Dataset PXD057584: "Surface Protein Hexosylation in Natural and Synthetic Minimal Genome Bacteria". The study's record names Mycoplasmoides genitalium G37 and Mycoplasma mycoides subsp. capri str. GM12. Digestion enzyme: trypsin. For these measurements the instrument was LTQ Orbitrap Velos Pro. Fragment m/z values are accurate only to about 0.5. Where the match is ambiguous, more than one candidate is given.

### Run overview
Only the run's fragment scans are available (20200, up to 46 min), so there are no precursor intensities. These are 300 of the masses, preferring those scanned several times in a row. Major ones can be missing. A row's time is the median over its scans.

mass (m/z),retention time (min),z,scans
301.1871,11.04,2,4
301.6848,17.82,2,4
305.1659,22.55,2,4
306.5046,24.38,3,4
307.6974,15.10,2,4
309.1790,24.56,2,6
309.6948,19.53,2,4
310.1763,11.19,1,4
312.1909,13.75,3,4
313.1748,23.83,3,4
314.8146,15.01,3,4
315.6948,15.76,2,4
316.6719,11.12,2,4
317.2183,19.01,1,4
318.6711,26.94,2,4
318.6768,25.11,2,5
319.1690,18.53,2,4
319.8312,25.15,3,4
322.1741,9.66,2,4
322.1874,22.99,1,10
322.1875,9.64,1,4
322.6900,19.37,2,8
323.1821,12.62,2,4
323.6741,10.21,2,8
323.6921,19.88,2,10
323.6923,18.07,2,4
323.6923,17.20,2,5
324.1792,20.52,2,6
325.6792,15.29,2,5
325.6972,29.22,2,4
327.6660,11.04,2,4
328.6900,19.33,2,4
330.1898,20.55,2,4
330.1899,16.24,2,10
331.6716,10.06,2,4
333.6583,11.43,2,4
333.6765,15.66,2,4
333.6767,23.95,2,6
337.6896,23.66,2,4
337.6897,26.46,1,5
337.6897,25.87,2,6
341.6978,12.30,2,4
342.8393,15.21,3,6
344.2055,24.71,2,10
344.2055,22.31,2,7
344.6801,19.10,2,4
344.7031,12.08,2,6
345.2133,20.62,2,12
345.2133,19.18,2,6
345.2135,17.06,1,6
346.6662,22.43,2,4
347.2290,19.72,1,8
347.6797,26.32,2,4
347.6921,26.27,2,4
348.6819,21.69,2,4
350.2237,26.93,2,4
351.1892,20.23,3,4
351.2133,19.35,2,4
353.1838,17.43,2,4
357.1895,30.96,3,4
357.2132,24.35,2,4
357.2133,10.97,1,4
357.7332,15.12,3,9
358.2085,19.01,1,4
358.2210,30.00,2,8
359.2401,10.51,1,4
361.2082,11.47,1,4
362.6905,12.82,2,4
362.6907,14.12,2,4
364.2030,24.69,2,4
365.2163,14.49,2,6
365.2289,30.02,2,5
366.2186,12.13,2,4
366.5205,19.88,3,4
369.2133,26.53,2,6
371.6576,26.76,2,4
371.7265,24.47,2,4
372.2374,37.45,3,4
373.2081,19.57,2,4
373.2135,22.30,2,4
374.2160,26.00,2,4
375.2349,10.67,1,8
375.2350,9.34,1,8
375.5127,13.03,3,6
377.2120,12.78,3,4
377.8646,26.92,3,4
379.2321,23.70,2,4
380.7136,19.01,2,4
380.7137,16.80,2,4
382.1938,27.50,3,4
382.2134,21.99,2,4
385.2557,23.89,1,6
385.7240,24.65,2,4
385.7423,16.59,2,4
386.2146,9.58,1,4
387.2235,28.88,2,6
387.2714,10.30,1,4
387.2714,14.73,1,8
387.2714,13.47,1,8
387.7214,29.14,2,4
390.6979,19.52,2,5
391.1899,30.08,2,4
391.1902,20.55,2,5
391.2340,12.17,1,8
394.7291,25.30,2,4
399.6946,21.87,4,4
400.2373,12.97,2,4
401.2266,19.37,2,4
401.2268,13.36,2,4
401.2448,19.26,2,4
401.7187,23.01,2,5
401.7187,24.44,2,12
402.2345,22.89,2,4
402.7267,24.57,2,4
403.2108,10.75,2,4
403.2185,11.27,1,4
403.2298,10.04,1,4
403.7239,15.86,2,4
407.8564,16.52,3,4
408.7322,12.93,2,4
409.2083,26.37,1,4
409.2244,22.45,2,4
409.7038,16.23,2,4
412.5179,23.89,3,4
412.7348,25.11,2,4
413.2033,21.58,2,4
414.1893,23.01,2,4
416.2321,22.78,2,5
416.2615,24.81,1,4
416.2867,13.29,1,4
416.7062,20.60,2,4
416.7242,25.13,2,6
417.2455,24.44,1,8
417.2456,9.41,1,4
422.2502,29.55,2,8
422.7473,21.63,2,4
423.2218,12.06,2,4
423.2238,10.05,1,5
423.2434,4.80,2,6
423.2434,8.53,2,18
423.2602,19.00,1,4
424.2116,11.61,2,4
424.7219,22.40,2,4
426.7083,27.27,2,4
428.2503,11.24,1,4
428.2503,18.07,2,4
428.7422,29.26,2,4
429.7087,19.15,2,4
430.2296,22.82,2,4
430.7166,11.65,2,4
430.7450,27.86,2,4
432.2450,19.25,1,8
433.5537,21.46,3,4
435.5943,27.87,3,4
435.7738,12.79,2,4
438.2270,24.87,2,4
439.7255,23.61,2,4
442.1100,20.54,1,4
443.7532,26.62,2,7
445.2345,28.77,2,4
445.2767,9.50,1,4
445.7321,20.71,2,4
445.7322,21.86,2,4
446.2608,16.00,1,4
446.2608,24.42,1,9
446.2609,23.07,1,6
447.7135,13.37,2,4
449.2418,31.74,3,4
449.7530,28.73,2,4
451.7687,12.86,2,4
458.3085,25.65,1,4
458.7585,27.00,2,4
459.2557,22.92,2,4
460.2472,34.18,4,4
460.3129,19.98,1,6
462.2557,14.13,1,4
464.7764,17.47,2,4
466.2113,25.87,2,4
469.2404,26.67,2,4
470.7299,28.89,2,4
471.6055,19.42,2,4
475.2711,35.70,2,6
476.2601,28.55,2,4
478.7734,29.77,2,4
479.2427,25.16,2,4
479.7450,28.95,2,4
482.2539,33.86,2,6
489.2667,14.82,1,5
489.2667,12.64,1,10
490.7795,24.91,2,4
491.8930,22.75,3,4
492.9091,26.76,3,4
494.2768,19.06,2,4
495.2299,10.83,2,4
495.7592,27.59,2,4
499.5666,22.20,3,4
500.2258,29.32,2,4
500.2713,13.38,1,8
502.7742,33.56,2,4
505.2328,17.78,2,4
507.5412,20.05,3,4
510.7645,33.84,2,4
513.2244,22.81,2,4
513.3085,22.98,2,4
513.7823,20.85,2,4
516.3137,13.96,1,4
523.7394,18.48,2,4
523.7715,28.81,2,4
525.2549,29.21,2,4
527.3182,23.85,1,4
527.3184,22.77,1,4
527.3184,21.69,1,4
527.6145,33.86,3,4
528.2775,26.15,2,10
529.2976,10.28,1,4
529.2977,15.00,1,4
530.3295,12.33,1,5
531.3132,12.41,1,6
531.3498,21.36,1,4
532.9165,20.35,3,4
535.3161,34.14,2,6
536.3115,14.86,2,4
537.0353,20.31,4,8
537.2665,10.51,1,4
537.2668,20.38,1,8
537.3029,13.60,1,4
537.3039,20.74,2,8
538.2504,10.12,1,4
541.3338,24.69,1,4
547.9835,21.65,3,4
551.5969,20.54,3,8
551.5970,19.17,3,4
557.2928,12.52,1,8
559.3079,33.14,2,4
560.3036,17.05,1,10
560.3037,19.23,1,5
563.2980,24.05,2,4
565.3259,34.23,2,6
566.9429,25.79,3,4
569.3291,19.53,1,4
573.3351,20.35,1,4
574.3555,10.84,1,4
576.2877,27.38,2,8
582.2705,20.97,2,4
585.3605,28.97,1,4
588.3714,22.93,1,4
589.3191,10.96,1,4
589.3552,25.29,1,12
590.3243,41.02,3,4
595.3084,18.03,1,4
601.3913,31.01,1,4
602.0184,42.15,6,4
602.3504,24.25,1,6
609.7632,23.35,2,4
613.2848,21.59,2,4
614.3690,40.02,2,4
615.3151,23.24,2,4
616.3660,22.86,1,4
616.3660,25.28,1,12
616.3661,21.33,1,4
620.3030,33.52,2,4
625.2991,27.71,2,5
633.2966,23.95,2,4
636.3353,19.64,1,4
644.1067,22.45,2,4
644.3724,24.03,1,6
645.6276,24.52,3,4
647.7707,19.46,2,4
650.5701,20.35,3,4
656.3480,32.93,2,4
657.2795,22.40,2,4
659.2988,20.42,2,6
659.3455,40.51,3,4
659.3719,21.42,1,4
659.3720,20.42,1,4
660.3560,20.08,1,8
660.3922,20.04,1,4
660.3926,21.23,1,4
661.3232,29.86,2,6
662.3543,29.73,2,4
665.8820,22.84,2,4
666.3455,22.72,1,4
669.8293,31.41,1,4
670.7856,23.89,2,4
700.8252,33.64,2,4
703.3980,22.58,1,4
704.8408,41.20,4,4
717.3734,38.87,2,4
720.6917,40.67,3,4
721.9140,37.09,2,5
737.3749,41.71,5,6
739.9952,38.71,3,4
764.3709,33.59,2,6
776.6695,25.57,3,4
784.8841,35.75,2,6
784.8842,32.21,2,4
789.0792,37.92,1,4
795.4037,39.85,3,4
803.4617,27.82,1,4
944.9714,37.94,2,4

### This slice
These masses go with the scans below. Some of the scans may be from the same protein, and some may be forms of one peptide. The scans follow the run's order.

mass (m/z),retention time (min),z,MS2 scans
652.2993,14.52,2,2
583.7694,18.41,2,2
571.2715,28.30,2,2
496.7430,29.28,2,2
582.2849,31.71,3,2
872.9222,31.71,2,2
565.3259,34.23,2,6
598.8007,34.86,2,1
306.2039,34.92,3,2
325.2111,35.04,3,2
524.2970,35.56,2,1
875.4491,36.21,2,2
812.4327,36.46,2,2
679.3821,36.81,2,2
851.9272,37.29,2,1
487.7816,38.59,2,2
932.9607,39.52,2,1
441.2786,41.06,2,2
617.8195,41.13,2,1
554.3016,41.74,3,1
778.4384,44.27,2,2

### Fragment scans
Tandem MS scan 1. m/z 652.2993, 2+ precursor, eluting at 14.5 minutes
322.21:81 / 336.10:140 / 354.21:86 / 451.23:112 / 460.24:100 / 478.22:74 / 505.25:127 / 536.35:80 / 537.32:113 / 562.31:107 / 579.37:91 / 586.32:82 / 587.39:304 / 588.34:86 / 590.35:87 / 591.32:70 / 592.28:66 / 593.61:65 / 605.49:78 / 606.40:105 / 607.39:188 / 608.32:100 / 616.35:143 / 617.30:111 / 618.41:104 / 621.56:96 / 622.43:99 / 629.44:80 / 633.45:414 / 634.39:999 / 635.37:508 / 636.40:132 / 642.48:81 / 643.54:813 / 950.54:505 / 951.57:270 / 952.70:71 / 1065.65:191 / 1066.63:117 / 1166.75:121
Peptide call: HTDPQYEGQTK
P(correct): 99%
Ion assignments:
  336.10 b3-H2O
  354.21 b3
  451.23 b4
  562.31 y5
  579.37 b5
  643.54 parent-H2O^2+
  950.54 y8
  951.57 y8 M+1
  1065.65 y9
  1066.63 y9 M+1

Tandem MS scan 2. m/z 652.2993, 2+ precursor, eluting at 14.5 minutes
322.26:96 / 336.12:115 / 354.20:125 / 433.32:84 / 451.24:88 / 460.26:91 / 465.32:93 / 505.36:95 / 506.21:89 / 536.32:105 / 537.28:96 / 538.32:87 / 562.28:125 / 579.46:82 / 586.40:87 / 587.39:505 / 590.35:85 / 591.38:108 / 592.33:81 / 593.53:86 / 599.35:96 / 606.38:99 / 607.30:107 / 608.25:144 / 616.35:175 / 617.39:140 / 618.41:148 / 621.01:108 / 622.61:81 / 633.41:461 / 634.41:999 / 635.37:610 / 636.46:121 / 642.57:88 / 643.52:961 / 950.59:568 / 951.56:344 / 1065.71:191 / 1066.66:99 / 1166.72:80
Same precursor as scan 1 and at about the same time. Recurring here: that scan's b3, b4, y8 and y9.
Peptide call: HTDPQYEGQTK
P(correct): 99%
Ion assignments:
  336.12 b3-H2O
  354.20 b3
  433.32 y4
  451.24 b4
  562.28 y5 or b5-NH3
  579.46 b5 or b10^2+
  643.52 parent-H2O^2+
  950.59 y8
  951.56 y8 M+1
  1065.71 y9
  1066.66 y9 M+1
  1166.72 y10

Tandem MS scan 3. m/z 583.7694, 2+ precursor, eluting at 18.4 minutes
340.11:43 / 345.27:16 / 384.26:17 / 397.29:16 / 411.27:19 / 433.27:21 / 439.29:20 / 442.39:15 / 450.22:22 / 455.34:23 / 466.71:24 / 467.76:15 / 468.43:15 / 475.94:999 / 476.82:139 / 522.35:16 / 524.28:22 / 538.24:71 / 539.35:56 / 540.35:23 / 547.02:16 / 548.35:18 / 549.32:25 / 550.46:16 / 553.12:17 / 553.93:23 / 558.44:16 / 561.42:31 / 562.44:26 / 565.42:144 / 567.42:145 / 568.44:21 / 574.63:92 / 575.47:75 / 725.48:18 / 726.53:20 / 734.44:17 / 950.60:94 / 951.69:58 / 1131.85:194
Peptide call: TDPQYEGQTK
P(correct): 55%
Ion assignments:
  433.27 y4
  475.94 y8^2+
  574.63 parent-H2O^2+
  734.44 b6
  950.60 y8
  951.69 y8 M+1

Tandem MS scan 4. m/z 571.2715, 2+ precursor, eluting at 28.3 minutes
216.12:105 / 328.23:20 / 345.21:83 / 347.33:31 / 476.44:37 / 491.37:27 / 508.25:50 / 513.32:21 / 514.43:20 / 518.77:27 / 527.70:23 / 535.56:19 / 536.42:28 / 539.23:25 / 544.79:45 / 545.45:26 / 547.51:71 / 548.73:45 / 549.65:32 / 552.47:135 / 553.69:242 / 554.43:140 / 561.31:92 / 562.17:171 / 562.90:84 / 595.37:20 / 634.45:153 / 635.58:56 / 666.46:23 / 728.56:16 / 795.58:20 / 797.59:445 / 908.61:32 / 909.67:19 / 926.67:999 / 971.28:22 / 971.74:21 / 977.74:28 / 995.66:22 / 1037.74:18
Peptide call: SQEYSAESIK
P(correct): 99%
Ion assignments:
  216.12 b2
  328.23 b3-NH3
  345.21 b3
  347.33 y3
  476.44 y4
  491.37 b4-NH3
  508.25 b4
  547.51 y5
  562.17 parent-H2O^2+
  595.37 b5
  634.45 y6
  635.58 y6 M+1
  666.46 b6
  795.58 b7
  797.59 y7
  908.61 y8-H2O
  926.67 y8
  995.66 b9

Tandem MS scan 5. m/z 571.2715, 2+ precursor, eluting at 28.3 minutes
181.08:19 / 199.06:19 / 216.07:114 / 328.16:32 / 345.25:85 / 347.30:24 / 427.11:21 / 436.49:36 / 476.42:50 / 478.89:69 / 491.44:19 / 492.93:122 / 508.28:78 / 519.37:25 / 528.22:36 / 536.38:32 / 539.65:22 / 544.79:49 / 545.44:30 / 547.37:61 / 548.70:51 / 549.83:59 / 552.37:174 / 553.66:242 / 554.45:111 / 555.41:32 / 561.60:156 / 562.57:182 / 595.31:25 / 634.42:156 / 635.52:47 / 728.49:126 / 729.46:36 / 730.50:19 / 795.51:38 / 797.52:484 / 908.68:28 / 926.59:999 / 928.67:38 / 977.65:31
Same precursor as scan 4 and at about the same time. The peaks in common include that scan's b5, b7, y3, y4, y5, y6, y7 and y8.
Peptide call: SQEYSAESIK
P(correct): 99%
Ion assignments:
  216.07 b2
  328.16 b3-NH3
  345.25 b3
  347.30 y3
  476.42 y4
  508.28 b4
  547.37 y5
  562.57 parent-H2O^2+
  595.31 b5
  634.42 y6
  635.52 y6 M+1
  795.51 b7
  797.52 y7
  908.68 y8-H2O
  926.59 y8
  977.65 b9-H2O

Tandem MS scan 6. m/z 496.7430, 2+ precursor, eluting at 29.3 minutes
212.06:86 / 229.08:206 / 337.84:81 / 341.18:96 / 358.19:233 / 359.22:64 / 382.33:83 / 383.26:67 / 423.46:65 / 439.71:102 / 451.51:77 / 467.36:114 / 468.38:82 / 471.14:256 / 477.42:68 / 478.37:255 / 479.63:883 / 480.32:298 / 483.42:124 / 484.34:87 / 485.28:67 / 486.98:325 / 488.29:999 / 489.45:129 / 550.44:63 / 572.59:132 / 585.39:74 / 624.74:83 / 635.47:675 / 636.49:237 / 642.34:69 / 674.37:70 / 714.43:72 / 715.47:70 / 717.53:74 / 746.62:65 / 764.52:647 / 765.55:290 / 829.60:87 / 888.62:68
Peptide call: NNEFNNLK
P(correct): 98%
Ion assignments:
  212.06 b2-NH3
  229.08 b2
  341.18 b3-NH3
  358.19 b3
  359.22 b3 M+1
  439.71 y7^2+
  488.29 y4
  489.45 y4 M+1
  635.47 y5
  636.49 y5 M+1
  746.62 y6-H2O
  764.52 y6
  765.55 y6 M+1

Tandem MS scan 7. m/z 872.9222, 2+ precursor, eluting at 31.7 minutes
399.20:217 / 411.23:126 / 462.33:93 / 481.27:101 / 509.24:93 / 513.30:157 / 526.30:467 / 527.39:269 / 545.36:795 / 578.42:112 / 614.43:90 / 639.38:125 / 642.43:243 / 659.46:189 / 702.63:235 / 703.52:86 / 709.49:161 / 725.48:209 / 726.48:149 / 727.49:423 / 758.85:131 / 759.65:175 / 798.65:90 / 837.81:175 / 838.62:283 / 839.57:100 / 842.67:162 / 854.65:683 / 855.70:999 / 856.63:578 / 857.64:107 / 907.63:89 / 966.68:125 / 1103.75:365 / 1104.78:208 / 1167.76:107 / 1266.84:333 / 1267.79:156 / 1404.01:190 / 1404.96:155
Peptide call: NNIHYHQLFSEGGTK
P(correct): 99%
Ion assignments:
  462.33 b4-NH3
  578.42 y6
  614.43 a5
  642.43 b5
  702.63 y12^2+
  725.48 y7
  838.62 y8
  839.57 y8 M+1
  907.63 b7
  966.68 y9
  1103.75 y10
  1104.78 y10 M+1
  1167.76 b9
  1266.84 y11
  1267.79 y11 M+1

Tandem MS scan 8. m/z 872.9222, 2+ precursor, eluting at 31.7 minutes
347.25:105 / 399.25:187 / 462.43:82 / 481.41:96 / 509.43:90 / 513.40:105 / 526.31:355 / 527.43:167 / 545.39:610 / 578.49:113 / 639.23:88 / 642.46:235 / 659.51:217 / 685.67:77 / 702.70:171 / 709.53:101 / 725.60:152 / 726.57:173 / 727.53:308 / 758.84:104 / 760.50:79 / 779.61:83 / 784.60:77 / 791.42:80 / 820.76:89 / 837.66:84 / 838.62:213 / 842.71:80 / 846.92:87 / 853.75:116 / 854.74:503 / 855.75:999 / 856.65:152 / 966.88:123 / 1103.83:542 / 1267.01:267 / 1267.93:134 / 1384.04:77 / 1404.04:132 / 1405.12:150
The same precursor as scan 7 and at about the same time. Shared peaks include that scan's b5, y6, y7, y8, y9, y10, y11 and y12^2+.
Peptide call: NNIHYHQLFSEGGTK
P(correct): 99%
Ion assignments:
  462.43 b4-NH3
  578.49 y6
  642.46 b5
  702.70 y12^2+
  725.60 y7
  779.61 b6
  838.62 y8
  966.88 y9
  1103.83 y10
  1267.01 y11
  1267.93 y11 M+1
  1384.04 b11
  1404.04 y12

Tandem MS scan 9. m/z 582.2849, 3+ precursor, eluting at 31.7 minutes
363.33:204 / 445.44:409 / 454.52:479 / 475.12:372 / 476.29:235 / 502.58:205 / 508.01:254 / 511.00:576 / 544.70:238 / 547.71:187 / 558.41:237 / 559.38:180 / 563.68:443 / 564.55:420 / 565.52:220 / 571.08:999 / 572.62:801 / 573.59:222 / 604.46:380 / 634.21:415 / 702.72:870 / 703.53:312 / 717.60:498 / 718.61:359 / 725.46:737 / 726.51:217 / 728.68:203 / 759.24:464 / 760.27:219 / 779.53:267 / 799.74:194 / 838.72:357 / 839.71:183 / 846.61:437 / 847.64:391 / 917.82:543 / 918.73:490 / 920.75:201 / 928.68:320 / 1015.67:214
Same neutral mass as scan 7, in a different charge state and at about the same time. Recurring here: that scan's y7, y8 and y12^2+.
Peptide call: NNIHYHQLFSEGGTK
P(correct): 98%
Ion assignments:
  363.33 y7^2+
  454.52 b7^2+
  511.00 b8^2+
  544.70 y14^3+
  634.21 y11^2+
  702.72 y12^2+
  725.46 y7
  726.51 y7 M+1
  759.24 y13^2+
  779.53 b6
  838.72 y8
  839.71 y8 M+1

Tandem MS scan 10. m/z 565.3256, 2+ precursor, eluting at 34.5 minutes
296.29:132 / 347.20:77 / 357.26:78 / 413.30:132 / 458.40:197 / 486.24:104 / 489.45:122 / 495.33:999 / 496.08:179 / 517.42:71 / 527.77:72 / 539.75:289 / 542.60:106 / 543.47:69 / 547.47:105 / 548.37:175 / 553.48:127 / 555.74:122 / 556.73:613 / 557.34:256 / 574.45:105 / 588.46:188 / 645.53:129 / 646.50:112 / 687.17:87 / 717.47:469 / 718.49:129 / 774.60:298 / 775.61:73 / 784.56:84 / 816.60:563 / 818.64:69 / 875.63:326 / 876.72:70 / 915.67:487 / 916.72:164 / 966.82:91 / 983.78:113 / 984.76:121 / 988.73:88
Peptide call: LTVVEAEAAVK
P(correct): 99%
Ion assignments:
  296.29 b3-H2O
  413.30 b4
  458.40 y9^2+
  517.42 y5
  542.60 b5
  556.73 parent-H2O^2+
  588.46 y6
  717.47 y7
  718.49 y7 M+1
  816.60 y8
  915.67 y9
  916.72 y9 M+1
  983.78 b10

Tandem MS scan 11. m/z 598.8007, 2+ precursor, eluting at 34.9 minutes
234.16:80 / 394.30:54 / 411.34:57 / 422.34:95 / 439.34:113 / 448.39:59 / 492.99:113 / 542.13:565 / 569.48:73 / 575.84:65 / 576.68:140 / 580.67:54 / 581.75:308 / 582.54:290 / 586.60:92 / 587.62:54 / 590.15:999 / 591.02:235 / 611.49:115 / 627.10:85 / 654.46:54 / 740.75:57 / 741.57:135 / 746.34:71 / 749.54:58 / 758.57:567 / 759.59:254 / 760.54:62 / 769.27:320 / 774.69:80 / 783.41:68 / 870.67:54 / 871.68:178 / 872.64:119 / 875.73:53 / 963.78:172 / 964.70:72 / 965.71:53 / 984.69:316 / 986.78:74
Peptide call: NPNIFYVDSK
P(correct): 99%
Ion assignments:
  234.16 y2
  411.34 a4
  422.34 b4-NH3
  439.34 b4
  448.39 y4
  542.13 y9^2+
  569.48 b5-NH3
  586.60 b5
  590.15 parent-H2O^2+
  611.49 y5
  741.57 y6-NH3
  749.54 b6
  758.57 y6
  759.59 y6 M+1
  871.68 y7
  872.64 y7 M+1
  963.78 b8
  964.70 b8 M+1

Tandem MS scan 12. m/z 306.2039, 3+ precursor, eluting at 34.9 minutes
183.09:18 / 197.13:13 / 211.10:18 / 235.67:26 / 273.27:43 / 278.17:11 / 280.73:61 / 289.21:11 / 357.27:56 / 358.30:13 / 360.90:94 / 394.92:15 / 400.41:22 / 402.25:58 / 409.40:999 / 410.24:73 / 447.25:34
Peptide call: VPLHLPLK
P(correct): 98%
Ion assignments:
  235.67 y4^2+
  280.73 b5^2+
  357.27 y3
  358.30 y3 M+1
  360.90 y6^2+
  409.40 y7^2+
  447.25 b4

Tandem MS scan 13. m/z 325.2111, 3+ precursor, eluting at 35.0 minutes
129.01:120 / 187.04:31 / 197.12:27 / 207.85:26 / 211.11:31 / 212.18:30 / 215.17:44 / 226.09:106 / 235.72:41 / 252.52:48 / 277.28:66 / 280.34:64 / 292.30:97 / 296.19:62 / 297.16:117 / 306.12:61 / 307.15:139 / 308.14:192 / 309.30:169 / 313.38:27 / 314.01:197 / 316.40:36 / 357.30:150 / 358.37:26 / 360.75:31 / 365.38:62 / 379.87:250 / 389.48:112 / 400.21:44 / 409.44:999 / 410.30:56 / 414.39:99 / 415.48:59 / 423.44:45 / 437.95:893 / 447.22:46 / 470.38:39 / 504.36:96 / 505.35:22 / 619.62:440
Compared with scan 12, the neutral mass is about 57.02 Da heavier. The peaks in common include scan 12's y3 and y4^2+. Moved by the same mass, divided by the ion's charge: scan 12's b4 to 504.36, y6^2+ to 389.48, y7^2+ to 437.95.
Peptide call: VPLH(+57.02)LPLK
P(correct): 55%
Runners-up: (+57.02)-VPLHLPLK (15%)
These differ only in where the modification sits.
Ion assignments (best match):
  129.01 y1-H2O
  197.12 b2
  235.72 y4^2+
  292.30 b3-H2O or y7^3+
  357.30 y3
  358.37 y3 M+1
  389.48 y6^2+
  414.39 b7^2+
  437.95 y7^2+
  470.38 y4
  504.36 b4
  505.35 b4 M+1

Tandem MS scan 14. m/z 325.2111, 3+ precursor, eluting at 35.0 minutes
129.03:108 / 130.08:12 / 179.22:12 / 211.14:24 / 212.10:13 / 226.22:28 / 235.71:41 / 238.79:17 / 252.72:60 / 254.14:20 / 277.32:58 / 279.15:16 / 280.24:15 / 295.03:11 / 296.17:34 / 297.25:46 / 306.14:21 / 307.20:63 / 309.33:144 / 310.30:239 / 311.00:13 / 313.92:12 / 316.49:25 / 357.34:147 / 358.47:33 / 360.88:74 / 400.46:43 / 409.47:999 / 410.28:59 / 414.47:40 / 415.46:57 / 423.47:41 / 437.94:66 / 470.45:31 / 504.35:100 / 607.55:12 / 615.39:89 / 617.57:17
Against scan 12, the neutral mass is about 57.02 Da heavier. The peaks in common include scan 12's y3, y4^2+, y6^2+ and y7^2+. Shifted by that mass, divided by the ion's charge: that scan's b4 to 504.35, b5^2+ to 309.33.
Peptide call: (+57.02)-VPLHLPLK
P(correct): 70%
Ion assignments:
  129.03 a1 or y1-H2O
  226.22 a2
  235.71 y4^2+
  252.72 b4^2+
  254.14 b2
  309.33 b5^2+
  357.34 y3
  358.47 y3 M+1
  360.88 y6^2+
  409.47 y7^2+
  414.47 b7^2+
  470.45 y4
  504.35 b4

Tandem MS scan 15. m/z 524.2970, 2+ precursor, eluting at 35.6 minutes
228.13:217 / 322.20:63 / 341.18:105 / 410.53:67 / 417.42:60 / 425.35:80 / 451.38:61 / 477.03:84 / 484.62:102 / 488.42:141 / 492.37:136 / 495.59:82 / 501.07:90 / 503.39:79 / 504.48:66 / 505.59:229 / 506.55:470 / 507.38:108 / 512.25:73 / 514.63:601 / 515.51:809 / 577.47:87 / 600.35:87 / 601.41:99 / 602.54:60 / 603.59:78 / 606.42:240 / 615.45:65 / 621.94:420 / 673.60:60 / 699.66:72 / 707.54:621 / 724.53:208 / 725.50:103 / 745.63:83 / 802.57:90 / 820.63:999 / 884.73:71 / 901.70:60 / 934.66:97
Peptide call: LNLTNTMLK
P(correct): 99%
Ion assignments:
  228.13 b2
  341.18 b3
  425.35 b4-NH3
  492.37 y4
  515.51 parent-H2O^2+
  606.42 y5
  707.54 y6
  802.57 y7-H2O
  820.63 y7
  884.73 b8-NH3
  901.70 b8
  934.66 y8

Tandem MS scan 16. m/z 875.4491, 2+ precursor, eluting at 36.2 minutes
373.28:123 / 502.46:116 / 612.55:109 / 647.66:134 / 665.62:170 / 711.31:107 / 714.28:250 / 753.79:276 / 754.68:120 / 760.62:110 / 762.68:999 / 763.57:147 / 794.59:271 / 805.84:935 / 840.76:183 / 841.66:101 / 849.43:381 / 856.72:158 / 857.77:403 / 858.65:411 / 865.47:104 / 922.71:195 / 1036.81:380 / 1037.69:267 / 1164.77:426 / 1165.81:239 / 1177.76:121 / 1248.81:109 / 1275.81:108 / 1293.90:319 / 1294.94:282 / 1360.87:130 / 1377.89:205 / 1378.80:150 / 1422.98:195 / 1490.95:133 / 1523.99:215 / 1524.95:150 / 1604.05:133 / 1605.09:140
Peptide call: LITEEQNQEYELLK
P(correct): 99%
Ion assignments:
  502.46 y4
  647.66 y10^2+ or y5-H2O
  665.62 y5
  753.79 y12-H2O^2+
  762.68 y12^2+
  794.59 y6
  922.71 y7
  1036.81 y8
  1037.69 y8 M+1
  1164.77 y9
  1165.81 y9 M+1
  1248.81 b10
  1275.81 y10-H2O
  1293.90 y10
  1294.94 y10 M+1
  1360.87 b11-NH3
  1377.89 b11
  1378.80 b11 M+1
  1422.98 y11
  1490.95 b12
  1523.99 y12
  1524.95 y12 M+1
  1604.05 b13
  1605.09 b13 M+1

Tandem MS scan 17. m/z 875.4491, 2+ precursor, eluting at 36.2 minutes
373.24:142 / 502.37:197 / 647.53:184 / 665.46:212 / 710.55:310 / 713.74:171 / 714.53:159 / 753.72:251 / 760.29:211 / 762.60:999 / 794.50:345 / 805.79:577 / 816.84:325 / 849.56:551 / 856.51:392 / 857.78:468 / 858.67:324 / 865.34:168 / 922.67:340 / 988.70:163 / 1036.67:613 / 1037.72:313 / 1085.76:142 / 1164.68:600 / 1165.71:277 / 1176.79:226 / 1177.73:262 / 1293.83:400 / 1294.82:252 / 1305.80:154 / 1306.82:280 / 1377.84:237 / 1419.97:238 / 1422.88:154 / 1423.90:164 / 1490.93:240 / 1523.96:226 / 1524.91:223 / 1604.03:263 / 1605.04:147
Same precursor as scan 16 and at about the same time. Shared peaks include that scan's y6, y7, y8, y9, y10, y11, y12 and y12^2+.
Peptide call: LITEEQNQEYELLK
P(correct): 99%
Ion assignments:
  502.37 y4
  647.53 y5-H2O or y10^2+
  665.46 y5
  714.53 b6
  753.72 y12-H2O^2+
  762.60 y12^2+
  794.50 y6
  922.67 y7
  1036.67 y8
  1037.72 y8 M+1
  1085.76 b9
  1164.68 y9
  1165.71 y9 M+1
  1293.83 y10
  1294.82 y10 M+1
  1377.84 b11
  1422.88 y11
  1423.90 y11 M+1
  1490.93 b12
  1523.96 y12
  1524.91 y12 M+1
  1604.03 b13
  1605.04 b13 M+1

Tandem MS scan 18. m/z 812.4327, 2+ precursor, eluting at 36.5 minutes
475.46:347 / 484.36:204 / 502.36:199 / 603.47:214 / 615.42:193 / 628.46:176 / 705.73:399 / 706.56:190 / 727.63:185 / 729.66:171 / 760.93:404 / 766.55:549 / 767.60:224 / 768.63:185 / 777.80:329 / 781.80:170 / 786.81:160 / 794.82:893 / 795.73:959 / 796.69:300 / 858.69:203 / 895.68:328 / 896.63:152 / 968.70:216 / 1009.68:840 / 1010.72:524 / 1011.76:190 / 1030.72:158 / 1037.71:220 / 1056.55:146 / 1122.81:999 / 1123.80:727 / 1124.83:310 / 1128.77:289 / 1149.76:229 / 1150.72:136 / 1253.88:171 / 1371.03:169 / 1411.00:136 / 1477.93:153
Peptide call: ITSSILNEYQTNIK
P(correct): 99%
Ion assignments:
  475.46 y4
  484.36 b5-H2O
  502.36 b5
  603.47 y5
  615.42 b6
  705.73 y12^2+
  729.66 b7
  766.55 y6
  767.60 y6 M+1
  858.69 b8
  895.68 y7
  896.63 y7 M+1
  1009.68 y8
  1010.72 y8 M+1
  1122.81 y9
  1123.80 y9 M+1
  1149.76 b10
  1150.72 b10 M+1
  1477.93 b13

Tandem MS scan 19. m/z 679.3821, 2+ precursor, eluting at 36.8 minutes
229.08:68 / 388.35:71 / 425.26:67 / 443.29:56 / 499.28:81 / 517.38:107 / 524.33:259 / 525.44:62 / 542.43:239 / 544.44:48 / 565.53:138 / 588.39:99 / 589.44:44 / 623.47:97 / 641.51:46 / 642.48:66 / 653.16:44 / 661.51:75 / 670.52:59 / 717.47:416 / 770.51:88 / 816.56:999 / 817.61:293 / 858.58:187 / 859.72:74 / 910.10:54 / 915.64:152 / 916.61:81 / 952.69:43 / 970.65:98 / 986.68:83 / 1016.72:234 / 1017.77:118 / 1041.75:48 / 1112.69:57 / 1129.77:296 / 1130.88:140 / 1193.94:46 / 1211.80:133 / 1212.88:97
Relative to scan 10, this peptide measures about 228.11 Da heavier. Recurring here: scan 10's y5, y6, y7, y8 and y9. Moved by the same mass: that scan's b4 to 641.51 (b6 here), b5 to 770.51 (b7 here), b10 to 1211.80 (b12 here).
Peptide call: VELTVVEAEAAVK
P(correct): 99%
Ion assignments:
  229.08 b2
  388.35 y4
  425.26 b4-H2O
  443.29 b4
  517.38 y5
  524.33 b5-H2O
  542.43 b5
  565.53 y11^2+
  588.39 y6
  589.44 y6 M+1
  623.47 b6-H2O
  641.51 b6
  670.52 parent-H2O^2+
  717.47 y7
  770.51 b7
  816.56 y8
  817.61 y8 M+1
  915.64 y9
  916.61 y9 M+1
  952.69 b9-H2O
  970.65 b9
  1016.72 y10
  1017.77 y10 M+1
  1041.75 b10
  1129.77 y11
  1130.88 y11 M+1
  1211.80 b12
  1212.88 b12 M+1

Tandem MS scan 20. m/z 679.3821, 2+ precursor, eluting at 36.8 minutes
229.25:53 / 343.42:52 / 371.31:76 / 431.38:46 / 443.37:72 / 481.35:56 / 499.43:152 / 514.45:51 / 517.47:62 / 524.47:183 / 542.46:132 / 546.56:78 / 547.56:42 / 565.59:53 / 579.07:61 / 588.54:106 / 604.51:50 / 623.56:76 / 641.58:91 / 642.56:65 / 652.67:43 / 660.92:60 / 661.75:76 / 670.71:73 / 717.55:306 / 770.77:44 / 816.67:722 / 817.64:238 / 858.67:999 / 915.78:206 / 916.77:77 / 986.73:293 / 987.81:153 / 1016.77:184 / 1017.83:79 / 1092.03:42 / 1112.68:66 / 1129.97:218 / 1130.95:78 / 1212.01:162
Same precursor as scan 19 and at about the same time. Shared peaks include scan 19's y5, y6, y7, y8, y9, y10, y11 and y11^2+.
Peptide call: VELTVVEAEAAVK
P(correct): 99%
Ion assignments:
  443.37 b4
  499.43 y5-H2O
  514.45 a5
  517.47 y5
  524.47 b5-H2O
  542.46 b5
  565.59 y11^2+
  588.54 y6
  623.56 b6-H2O
  641.58 b6
  670.71 parent-H2O^2+
  717.55 y7
  770.77 b7
  816.67 y8
  817.64 y8 M+1
  915.78 y9
  916.77 y9 M+1
  1016.77 y10
  1017.83 y10 M+1
  1112.68 b11
  1129.97 y11
  1130.95 y11 M+1
  1212.01 b12

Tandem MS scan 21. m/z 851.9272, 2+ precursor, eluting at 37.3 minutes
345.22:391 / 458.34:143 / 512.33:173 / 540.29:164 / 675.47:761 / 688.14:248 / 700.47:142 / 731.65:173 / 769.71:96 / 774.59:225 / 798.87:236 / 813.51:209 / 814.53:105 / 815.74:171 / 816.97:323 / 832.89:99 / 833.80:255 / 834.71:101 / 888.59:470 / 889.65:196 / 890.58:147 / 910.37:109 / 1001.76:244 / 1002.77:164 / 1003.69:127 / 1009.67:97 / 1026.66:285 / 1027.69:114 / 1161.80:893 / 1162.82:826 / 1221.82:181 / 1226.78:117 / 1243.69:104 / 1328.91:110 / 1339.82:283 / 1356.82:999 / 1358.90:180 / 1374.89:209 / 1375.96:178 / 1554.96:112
Peptide call: (+57.02)-SLEALELEQEESIR
P(correct): 35%
Ion assignments:
  458.34 b4
  700.47 b6
  813.51 b7
  814.53 b7 M+1

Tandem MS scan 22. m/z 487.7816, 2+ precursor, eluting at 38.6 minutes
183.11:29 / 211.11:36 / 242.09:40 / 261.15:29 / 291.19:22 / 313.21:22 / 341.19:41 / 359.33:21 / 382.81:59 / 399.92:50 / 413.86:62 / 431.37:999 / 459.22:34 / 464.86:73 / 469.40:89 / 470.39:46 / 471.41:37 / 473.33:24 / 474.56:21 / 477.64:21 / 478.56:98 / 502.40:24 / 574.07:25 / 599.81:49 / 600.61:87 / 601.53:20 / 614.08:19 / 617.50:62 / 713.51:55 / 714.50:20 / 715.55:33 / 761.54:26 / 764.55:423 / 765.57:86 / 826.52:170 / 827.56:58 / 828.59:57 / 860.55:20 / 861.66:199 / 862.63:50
Peptide call: LPFDEIIK
P(correct): 99%
Ion assignments:
  382.81 y6^2+
  431.37 y7^2+
  473.33 b4
  478.56 parent-H2O^2+
  502.40 y4
  617.50 y5
  715.55 b6
  764.55 y6
  765.57 y6 M+1
  828.59 b7
  861.66 y7
  862.63 y7 M+1

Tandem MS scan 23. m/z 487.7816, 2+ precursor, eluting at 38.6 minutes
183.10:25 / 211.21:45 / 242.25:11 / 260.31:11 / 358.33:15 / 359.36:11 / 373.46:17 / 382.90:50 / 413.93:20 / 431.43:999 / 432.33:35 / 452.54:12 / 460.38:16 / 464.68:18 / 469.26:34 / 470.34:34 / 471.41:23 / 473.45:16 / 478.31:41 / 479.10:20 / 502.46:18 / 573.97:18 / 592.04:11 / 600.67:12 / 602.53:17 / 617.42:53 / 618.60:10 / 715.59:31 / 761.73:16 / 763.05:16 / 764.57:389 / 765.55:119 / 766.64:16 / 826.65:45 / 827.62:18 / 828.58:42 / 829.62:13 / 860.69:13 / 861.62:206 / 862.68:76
Same precursor as scan 22 and at about the same time. Recurring here: that scan's b6, b7, y5, y6, y6^2+, y7 and y7^2+.
Peptide call: LPFDEIIK
P(correct): 99%
Ion assignments:
  211.21 b2
  373.46 y3
  382.90 y6^2+
  431.43 y7^2+
  617.42 y5
  618.60 y5 M+1
  715.59 b6
  764.57 y6
  765.55 y6 M+1
  828.58 b7
  829.62 b7 M+1
  861.62 y7
  862.68 y7 M+1

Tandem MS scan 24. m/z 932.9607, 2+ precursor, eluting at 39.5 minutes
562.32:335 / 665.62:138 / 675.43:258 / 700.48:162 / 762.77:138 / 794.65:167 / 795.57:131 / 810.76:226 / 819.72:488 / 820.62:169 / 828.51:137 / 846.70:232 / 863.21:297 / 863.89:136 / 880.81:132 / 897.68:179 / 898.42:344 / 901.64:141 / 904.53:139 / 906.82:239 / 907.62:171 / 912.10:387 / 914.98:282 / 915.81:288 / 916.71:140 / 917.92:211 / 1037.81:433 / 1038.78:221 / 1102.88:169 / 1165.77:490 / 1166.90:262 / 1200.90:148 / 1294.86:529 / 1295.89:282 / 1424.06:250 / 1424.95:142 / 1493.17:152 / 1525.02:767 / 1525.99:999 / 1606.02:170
Relative to scan 16, the neutral mass is about 115.02 Da heavier. Shared peaks include scan 16's y5 and y6. Moved by the same mass, divided by the ion's charge: that scan's b12 to 1606.02 (b13 here), y7 to 1037.81 (y8 here), y12^2+ to 819.72 (y13^2+ here).
Peptide call: NLITEEQN(+0.98)QEYELLK
P(correct): 55%
Runners-up: NLITEEQNQ(+0.98)EYELLK (40%)
These differ only in where the modification sits.
Ion assignments (best match):
  665.62 y5
  700.48 b6
  794.65 y6
  810.76 b7-H2O or y13-H2O^2+
  819.72 y13^2+
  828.51 b7
  1037.81 y8
  1038.78 y8 M+1
  1165.77 y9
  1166.90 y9 M+1
  1200.90 b10
  1294.86 y10
  1295.89 y10 M+1
  1424.06 y11
  1424.95 y11 M+1
  1525.02 y12
  1606.02 b13

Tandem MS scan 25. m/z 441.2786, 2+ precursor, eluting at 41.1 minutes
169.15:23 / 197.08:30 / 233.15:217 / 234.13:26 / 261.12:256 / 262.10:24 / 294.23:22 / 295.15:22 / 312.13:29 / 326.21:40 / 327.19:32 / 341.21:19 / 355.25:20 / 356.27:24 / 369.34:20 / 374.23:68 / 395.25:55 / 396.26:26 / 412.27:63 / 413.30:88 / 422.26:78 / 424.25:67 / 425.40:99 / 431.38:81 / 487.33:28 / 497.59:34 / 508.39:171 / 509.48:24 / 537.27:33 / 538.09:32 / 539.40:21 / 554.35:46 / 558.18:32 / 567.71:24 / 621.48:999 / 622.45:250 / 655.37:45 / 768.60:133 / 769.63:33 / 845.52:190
Peptide call: IFLIFTK
P(correct): 75%
Ion assignments:
  233.15 a2
  261.12 b2
  356.27 b3-H2O
  374.23 b3
  395.25 y3
  487.33 b4
  508.39 y4
  509.48 y4 M+1
  621.48 y5
  622.45 y5 M+1
  768.60 y6
  769.63 y6 M+1

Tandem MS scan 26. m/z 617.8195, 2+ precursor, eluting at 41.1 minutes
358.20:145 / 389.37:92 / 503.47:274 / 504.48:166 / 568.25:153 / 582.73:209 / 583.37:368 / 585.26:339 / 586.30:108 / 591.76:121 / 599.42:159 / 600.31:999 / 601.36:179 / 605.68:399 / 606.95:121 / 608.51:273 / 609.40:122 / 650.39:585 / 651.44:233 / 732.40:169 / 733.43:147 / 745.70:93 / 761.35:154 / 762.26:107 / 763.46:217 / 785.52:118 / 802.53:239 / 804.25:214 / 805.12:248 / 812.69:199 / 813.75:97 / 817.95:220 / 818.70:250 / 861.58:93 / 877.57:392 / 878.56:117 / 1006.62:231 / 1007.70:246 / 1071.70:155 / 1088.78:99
Peptide call: DLENLFNLEK
P(correct): 99%
Ion assignments:
  358.20 b3
  389.37 y3
  503.47 y4
  568.25 b5-NH3
  585.26 b5
  586.30 b5 M+1
  650.39 y5
  651.44 y5 M+1
  732.40 b6
  763.46 y6
  877.57 y7
  878.56 y7 M+1
  1006.62 y8

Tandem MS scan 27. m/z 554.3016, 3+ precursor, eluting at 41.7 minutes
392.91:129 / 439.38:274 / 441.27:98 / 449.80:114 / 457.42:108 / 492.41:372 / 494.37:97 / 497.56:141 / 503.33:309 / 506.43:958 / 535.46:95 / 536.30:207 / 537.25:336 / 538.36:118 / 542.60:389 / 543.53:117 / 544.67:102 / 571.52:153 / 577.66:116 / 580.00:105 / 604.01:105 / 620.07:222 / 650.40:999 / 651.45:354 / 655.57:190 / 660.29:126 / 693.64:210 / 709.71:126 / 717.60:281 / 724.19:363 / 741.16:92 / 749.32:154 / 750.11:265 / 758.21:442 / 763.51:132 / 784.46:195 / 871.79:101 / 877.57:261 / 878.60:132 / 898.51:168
Against scan 26, this peptide measures about 426.26 Da heavier. Recurring here: that scan's y4, y5, y6 and y7. Shifted by that mass: that scan's b3 to 784.46 (b7 here).
Peptide call: KNLADLENLFNLEK
P(correct): 99%
Ion assignments:
  392.91 b7^2+
  439.38 y7^2+
  449.80 b8^2+
  503.33 y4
  506.43 b9^2+
  580.00 b10^2+
  650.40 y5
  651.45 y5 M+1
  655.57 b6
  693.64 b12^2+
  758.21 b13^2+
  763.51 y6
  784.46 b7
  877.57 y7
  878.60 y7 M+1
  898.51 b8

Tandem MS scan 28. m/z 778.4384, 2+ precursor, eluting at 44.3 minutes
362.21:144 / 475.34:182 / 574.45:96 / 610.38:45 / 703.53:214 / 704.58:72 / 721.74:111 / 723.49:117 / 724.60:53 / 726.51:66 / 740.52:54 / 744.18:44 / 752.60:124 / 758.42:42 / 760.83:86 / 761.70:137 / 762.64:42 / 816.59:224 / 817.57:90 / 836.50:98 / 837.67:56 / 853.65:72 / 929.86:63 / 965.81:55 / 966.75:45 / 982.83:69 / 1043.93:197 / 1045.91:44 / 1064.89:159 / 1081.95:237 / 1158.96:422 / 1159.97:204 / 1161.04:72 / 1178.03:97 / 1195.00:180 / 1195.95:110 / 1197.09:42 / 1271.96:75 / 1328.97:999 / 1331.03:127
Peptide call: NIGIDNLIEVITNK
P(correct): 99%
Ion assignments:
  362.21 y3
  475.34 y4
  574.45 y5
  610.38 b6-NH3
  703.53 y6
  704.58 y6 M+1
  721.74 y13^2+
  723.49 b7-NH3
  724.60 b7-NH3 M+1
  740.52 b7
  816.59 y7
  817.57 y7 M+1
  836.50 b8-NH3
  837.67 b8-NH3 M+1
  853.65 b8
  929.86 y8
  965.81 b9-NH3
  982.83 b9
  1043.93 y9
  1064.89 b10-NH3
  1081.95 b10
  1158.96 y10
  1159.97 y10 M+1
  1195.00 b11
  1195.95 b11 M+1
  1271.96 y11
  1328.97 y12

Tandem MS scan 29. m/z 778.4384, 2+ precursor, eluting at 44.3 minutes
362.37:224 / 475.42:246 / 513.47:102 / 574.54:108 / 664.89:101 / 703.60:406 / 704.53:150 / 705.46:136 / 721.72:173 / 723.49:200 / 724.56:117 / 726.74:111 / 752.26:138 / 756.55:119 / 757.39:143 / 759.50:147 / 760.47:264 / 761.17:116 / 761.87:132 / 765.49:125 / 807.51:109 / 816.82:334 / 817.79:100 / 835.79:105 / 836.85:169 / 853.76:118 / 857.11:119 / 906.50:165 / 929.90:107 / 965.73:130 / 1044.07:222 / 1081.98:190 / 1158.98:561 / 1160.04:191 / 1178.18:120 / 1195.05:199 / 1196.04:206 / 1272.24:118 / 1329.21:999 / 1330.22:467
Same precursor as scan 28 and at about the same time. Shared peaks include scan 28's y5, y6, y7, y8, y9, y10, y12 and y13^2+.
Peptide call: NIGIDNLIEVITNK
P(correct): 99%
Ion assignments:
  362.37 y3
  475.42 y4
  513.47 b5
  574.54 y5
  703.60 y6
  704.53 y6 M+1
  721.72 y13^2+
  816.82 y7
  817.79 y7 M+1
  835.79 b8-H2O
  836.85 b8-NH3
  853.76 b8
  929.90 y8
  965.73 b9-NH3
  1044.07 y9
  1081.98 b10
  1158.98 y10
  1160.04 y10 M+1
  1195.05 b11
  1329.21 y12
  1330.22 y12 M+1

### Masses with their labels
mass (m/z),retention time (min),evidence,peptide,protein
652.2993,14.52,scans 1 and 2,HTDPQYEGQTK,gyrB
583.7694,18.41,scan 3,TDPQYEGQTK (uncertain),"gyrB, if the peptide is right"
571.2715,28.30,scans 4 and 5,SQEYSAESIK,gyrB
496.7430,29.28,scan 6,NNEFNNLK,gyrB
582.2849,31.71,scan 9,NNIHYHQLFSEGGTK,gyrB
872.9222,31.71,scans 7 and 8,NNIHYHQLFSEGGTK,gyrB
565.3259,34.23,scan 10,LTVVEAEAAVK,efp
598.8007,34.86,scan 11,NPNIFYVDSK,gyrB
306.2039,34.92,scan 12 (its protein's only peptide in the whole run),VPLHLPLK,Uncharacterized protein (A0AAE2EIS1) (rests on one peptide)
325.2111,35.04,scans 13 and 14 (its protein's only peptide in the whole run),(+57.02)-VPLHLPLK (uncertain),"Uncharacterized protein (A0AAE2EIS1), if the peptide is right (rests on one peptide)"
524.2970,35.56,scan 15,LNLTNTMLK,Branched-chain amino acid transport system / permease component family protein (A0AAE2EIU1)
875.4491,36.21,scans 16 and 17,LITEEQNQEYELLK,Uncharacterized protein (A0AAE2EHX7)
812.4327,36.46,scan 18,ITSSILNEYQTNIK,Branched-chain amino acid transport system / permease component family protein (A0AAE2EIU1)
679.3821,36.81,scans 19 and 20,VELTVVEAEAAVK,efp
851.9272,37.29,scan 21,(+57.02)-SLEALELEQEESIR (only a guess),"tetM, if the peptide is right"
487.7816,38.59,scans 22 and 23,LPFDEIIK,Uncharacterized protein (A0AAE2EHX7)
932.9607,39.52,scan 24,NLITEEQN(+0.98)QEYELLK (site uncertain),Uncharacterized protein (A0AAE2EHX7)
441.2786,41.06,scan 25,IFLIFTK (uncertain),"Branched-chain amino acid transport system / permease component family protein (A0AAE2EIU1), if the peptide is right"
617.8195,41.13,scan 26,DLENLFNLEK,Branched-chain amino acid transport system / permease component family protein (A0AAE2EIU1)
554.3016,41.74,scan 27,KNLADLENLFNLEK,Branched-chain amino acid transport system / permease component family protein (A0AAE2EIU1)
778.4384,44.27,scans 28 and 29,NIGIDNLIEVITNK,tetM

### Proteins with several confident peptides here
- Scans 1, 2, 4, 5, 6, 7, 8, 9 and 11: 5 peptides of DNA gyrase subunit B (gyrB, A0AAE2EI89, Mycoplasma mycoides). These scans cover residues 2-11, 136-150, 237-246, 327-337 and 556-563 of its 634 residues. Scan 3 may belong here too.
- Scans 10, 19 and 20: 2 peptides of Elongation factor P (efp, Q6MTF7, Mycoplasma mycoides). These scans cover residues 128-140 of its 184 residues.
- Scans 15, 18, 26 and 27: 4 peptides of Branched-chain amino acid transport system / permease component family protein (TS59_0009, A0AAE2EIU1, Mycoplasma mycoides). These scans cover residues 512-525, 820-833 and 844-852 of its 855 residues. Scan 25 may belong here too.
- Scans 16, 17, 22, 23 and 24: 3 peptides of Uncharacterized protein (TS59_0411, A0AAE2EHX7, Mycoplasma mycoides). These scans cover residues 8-15 and 27-41 of its 50 residues.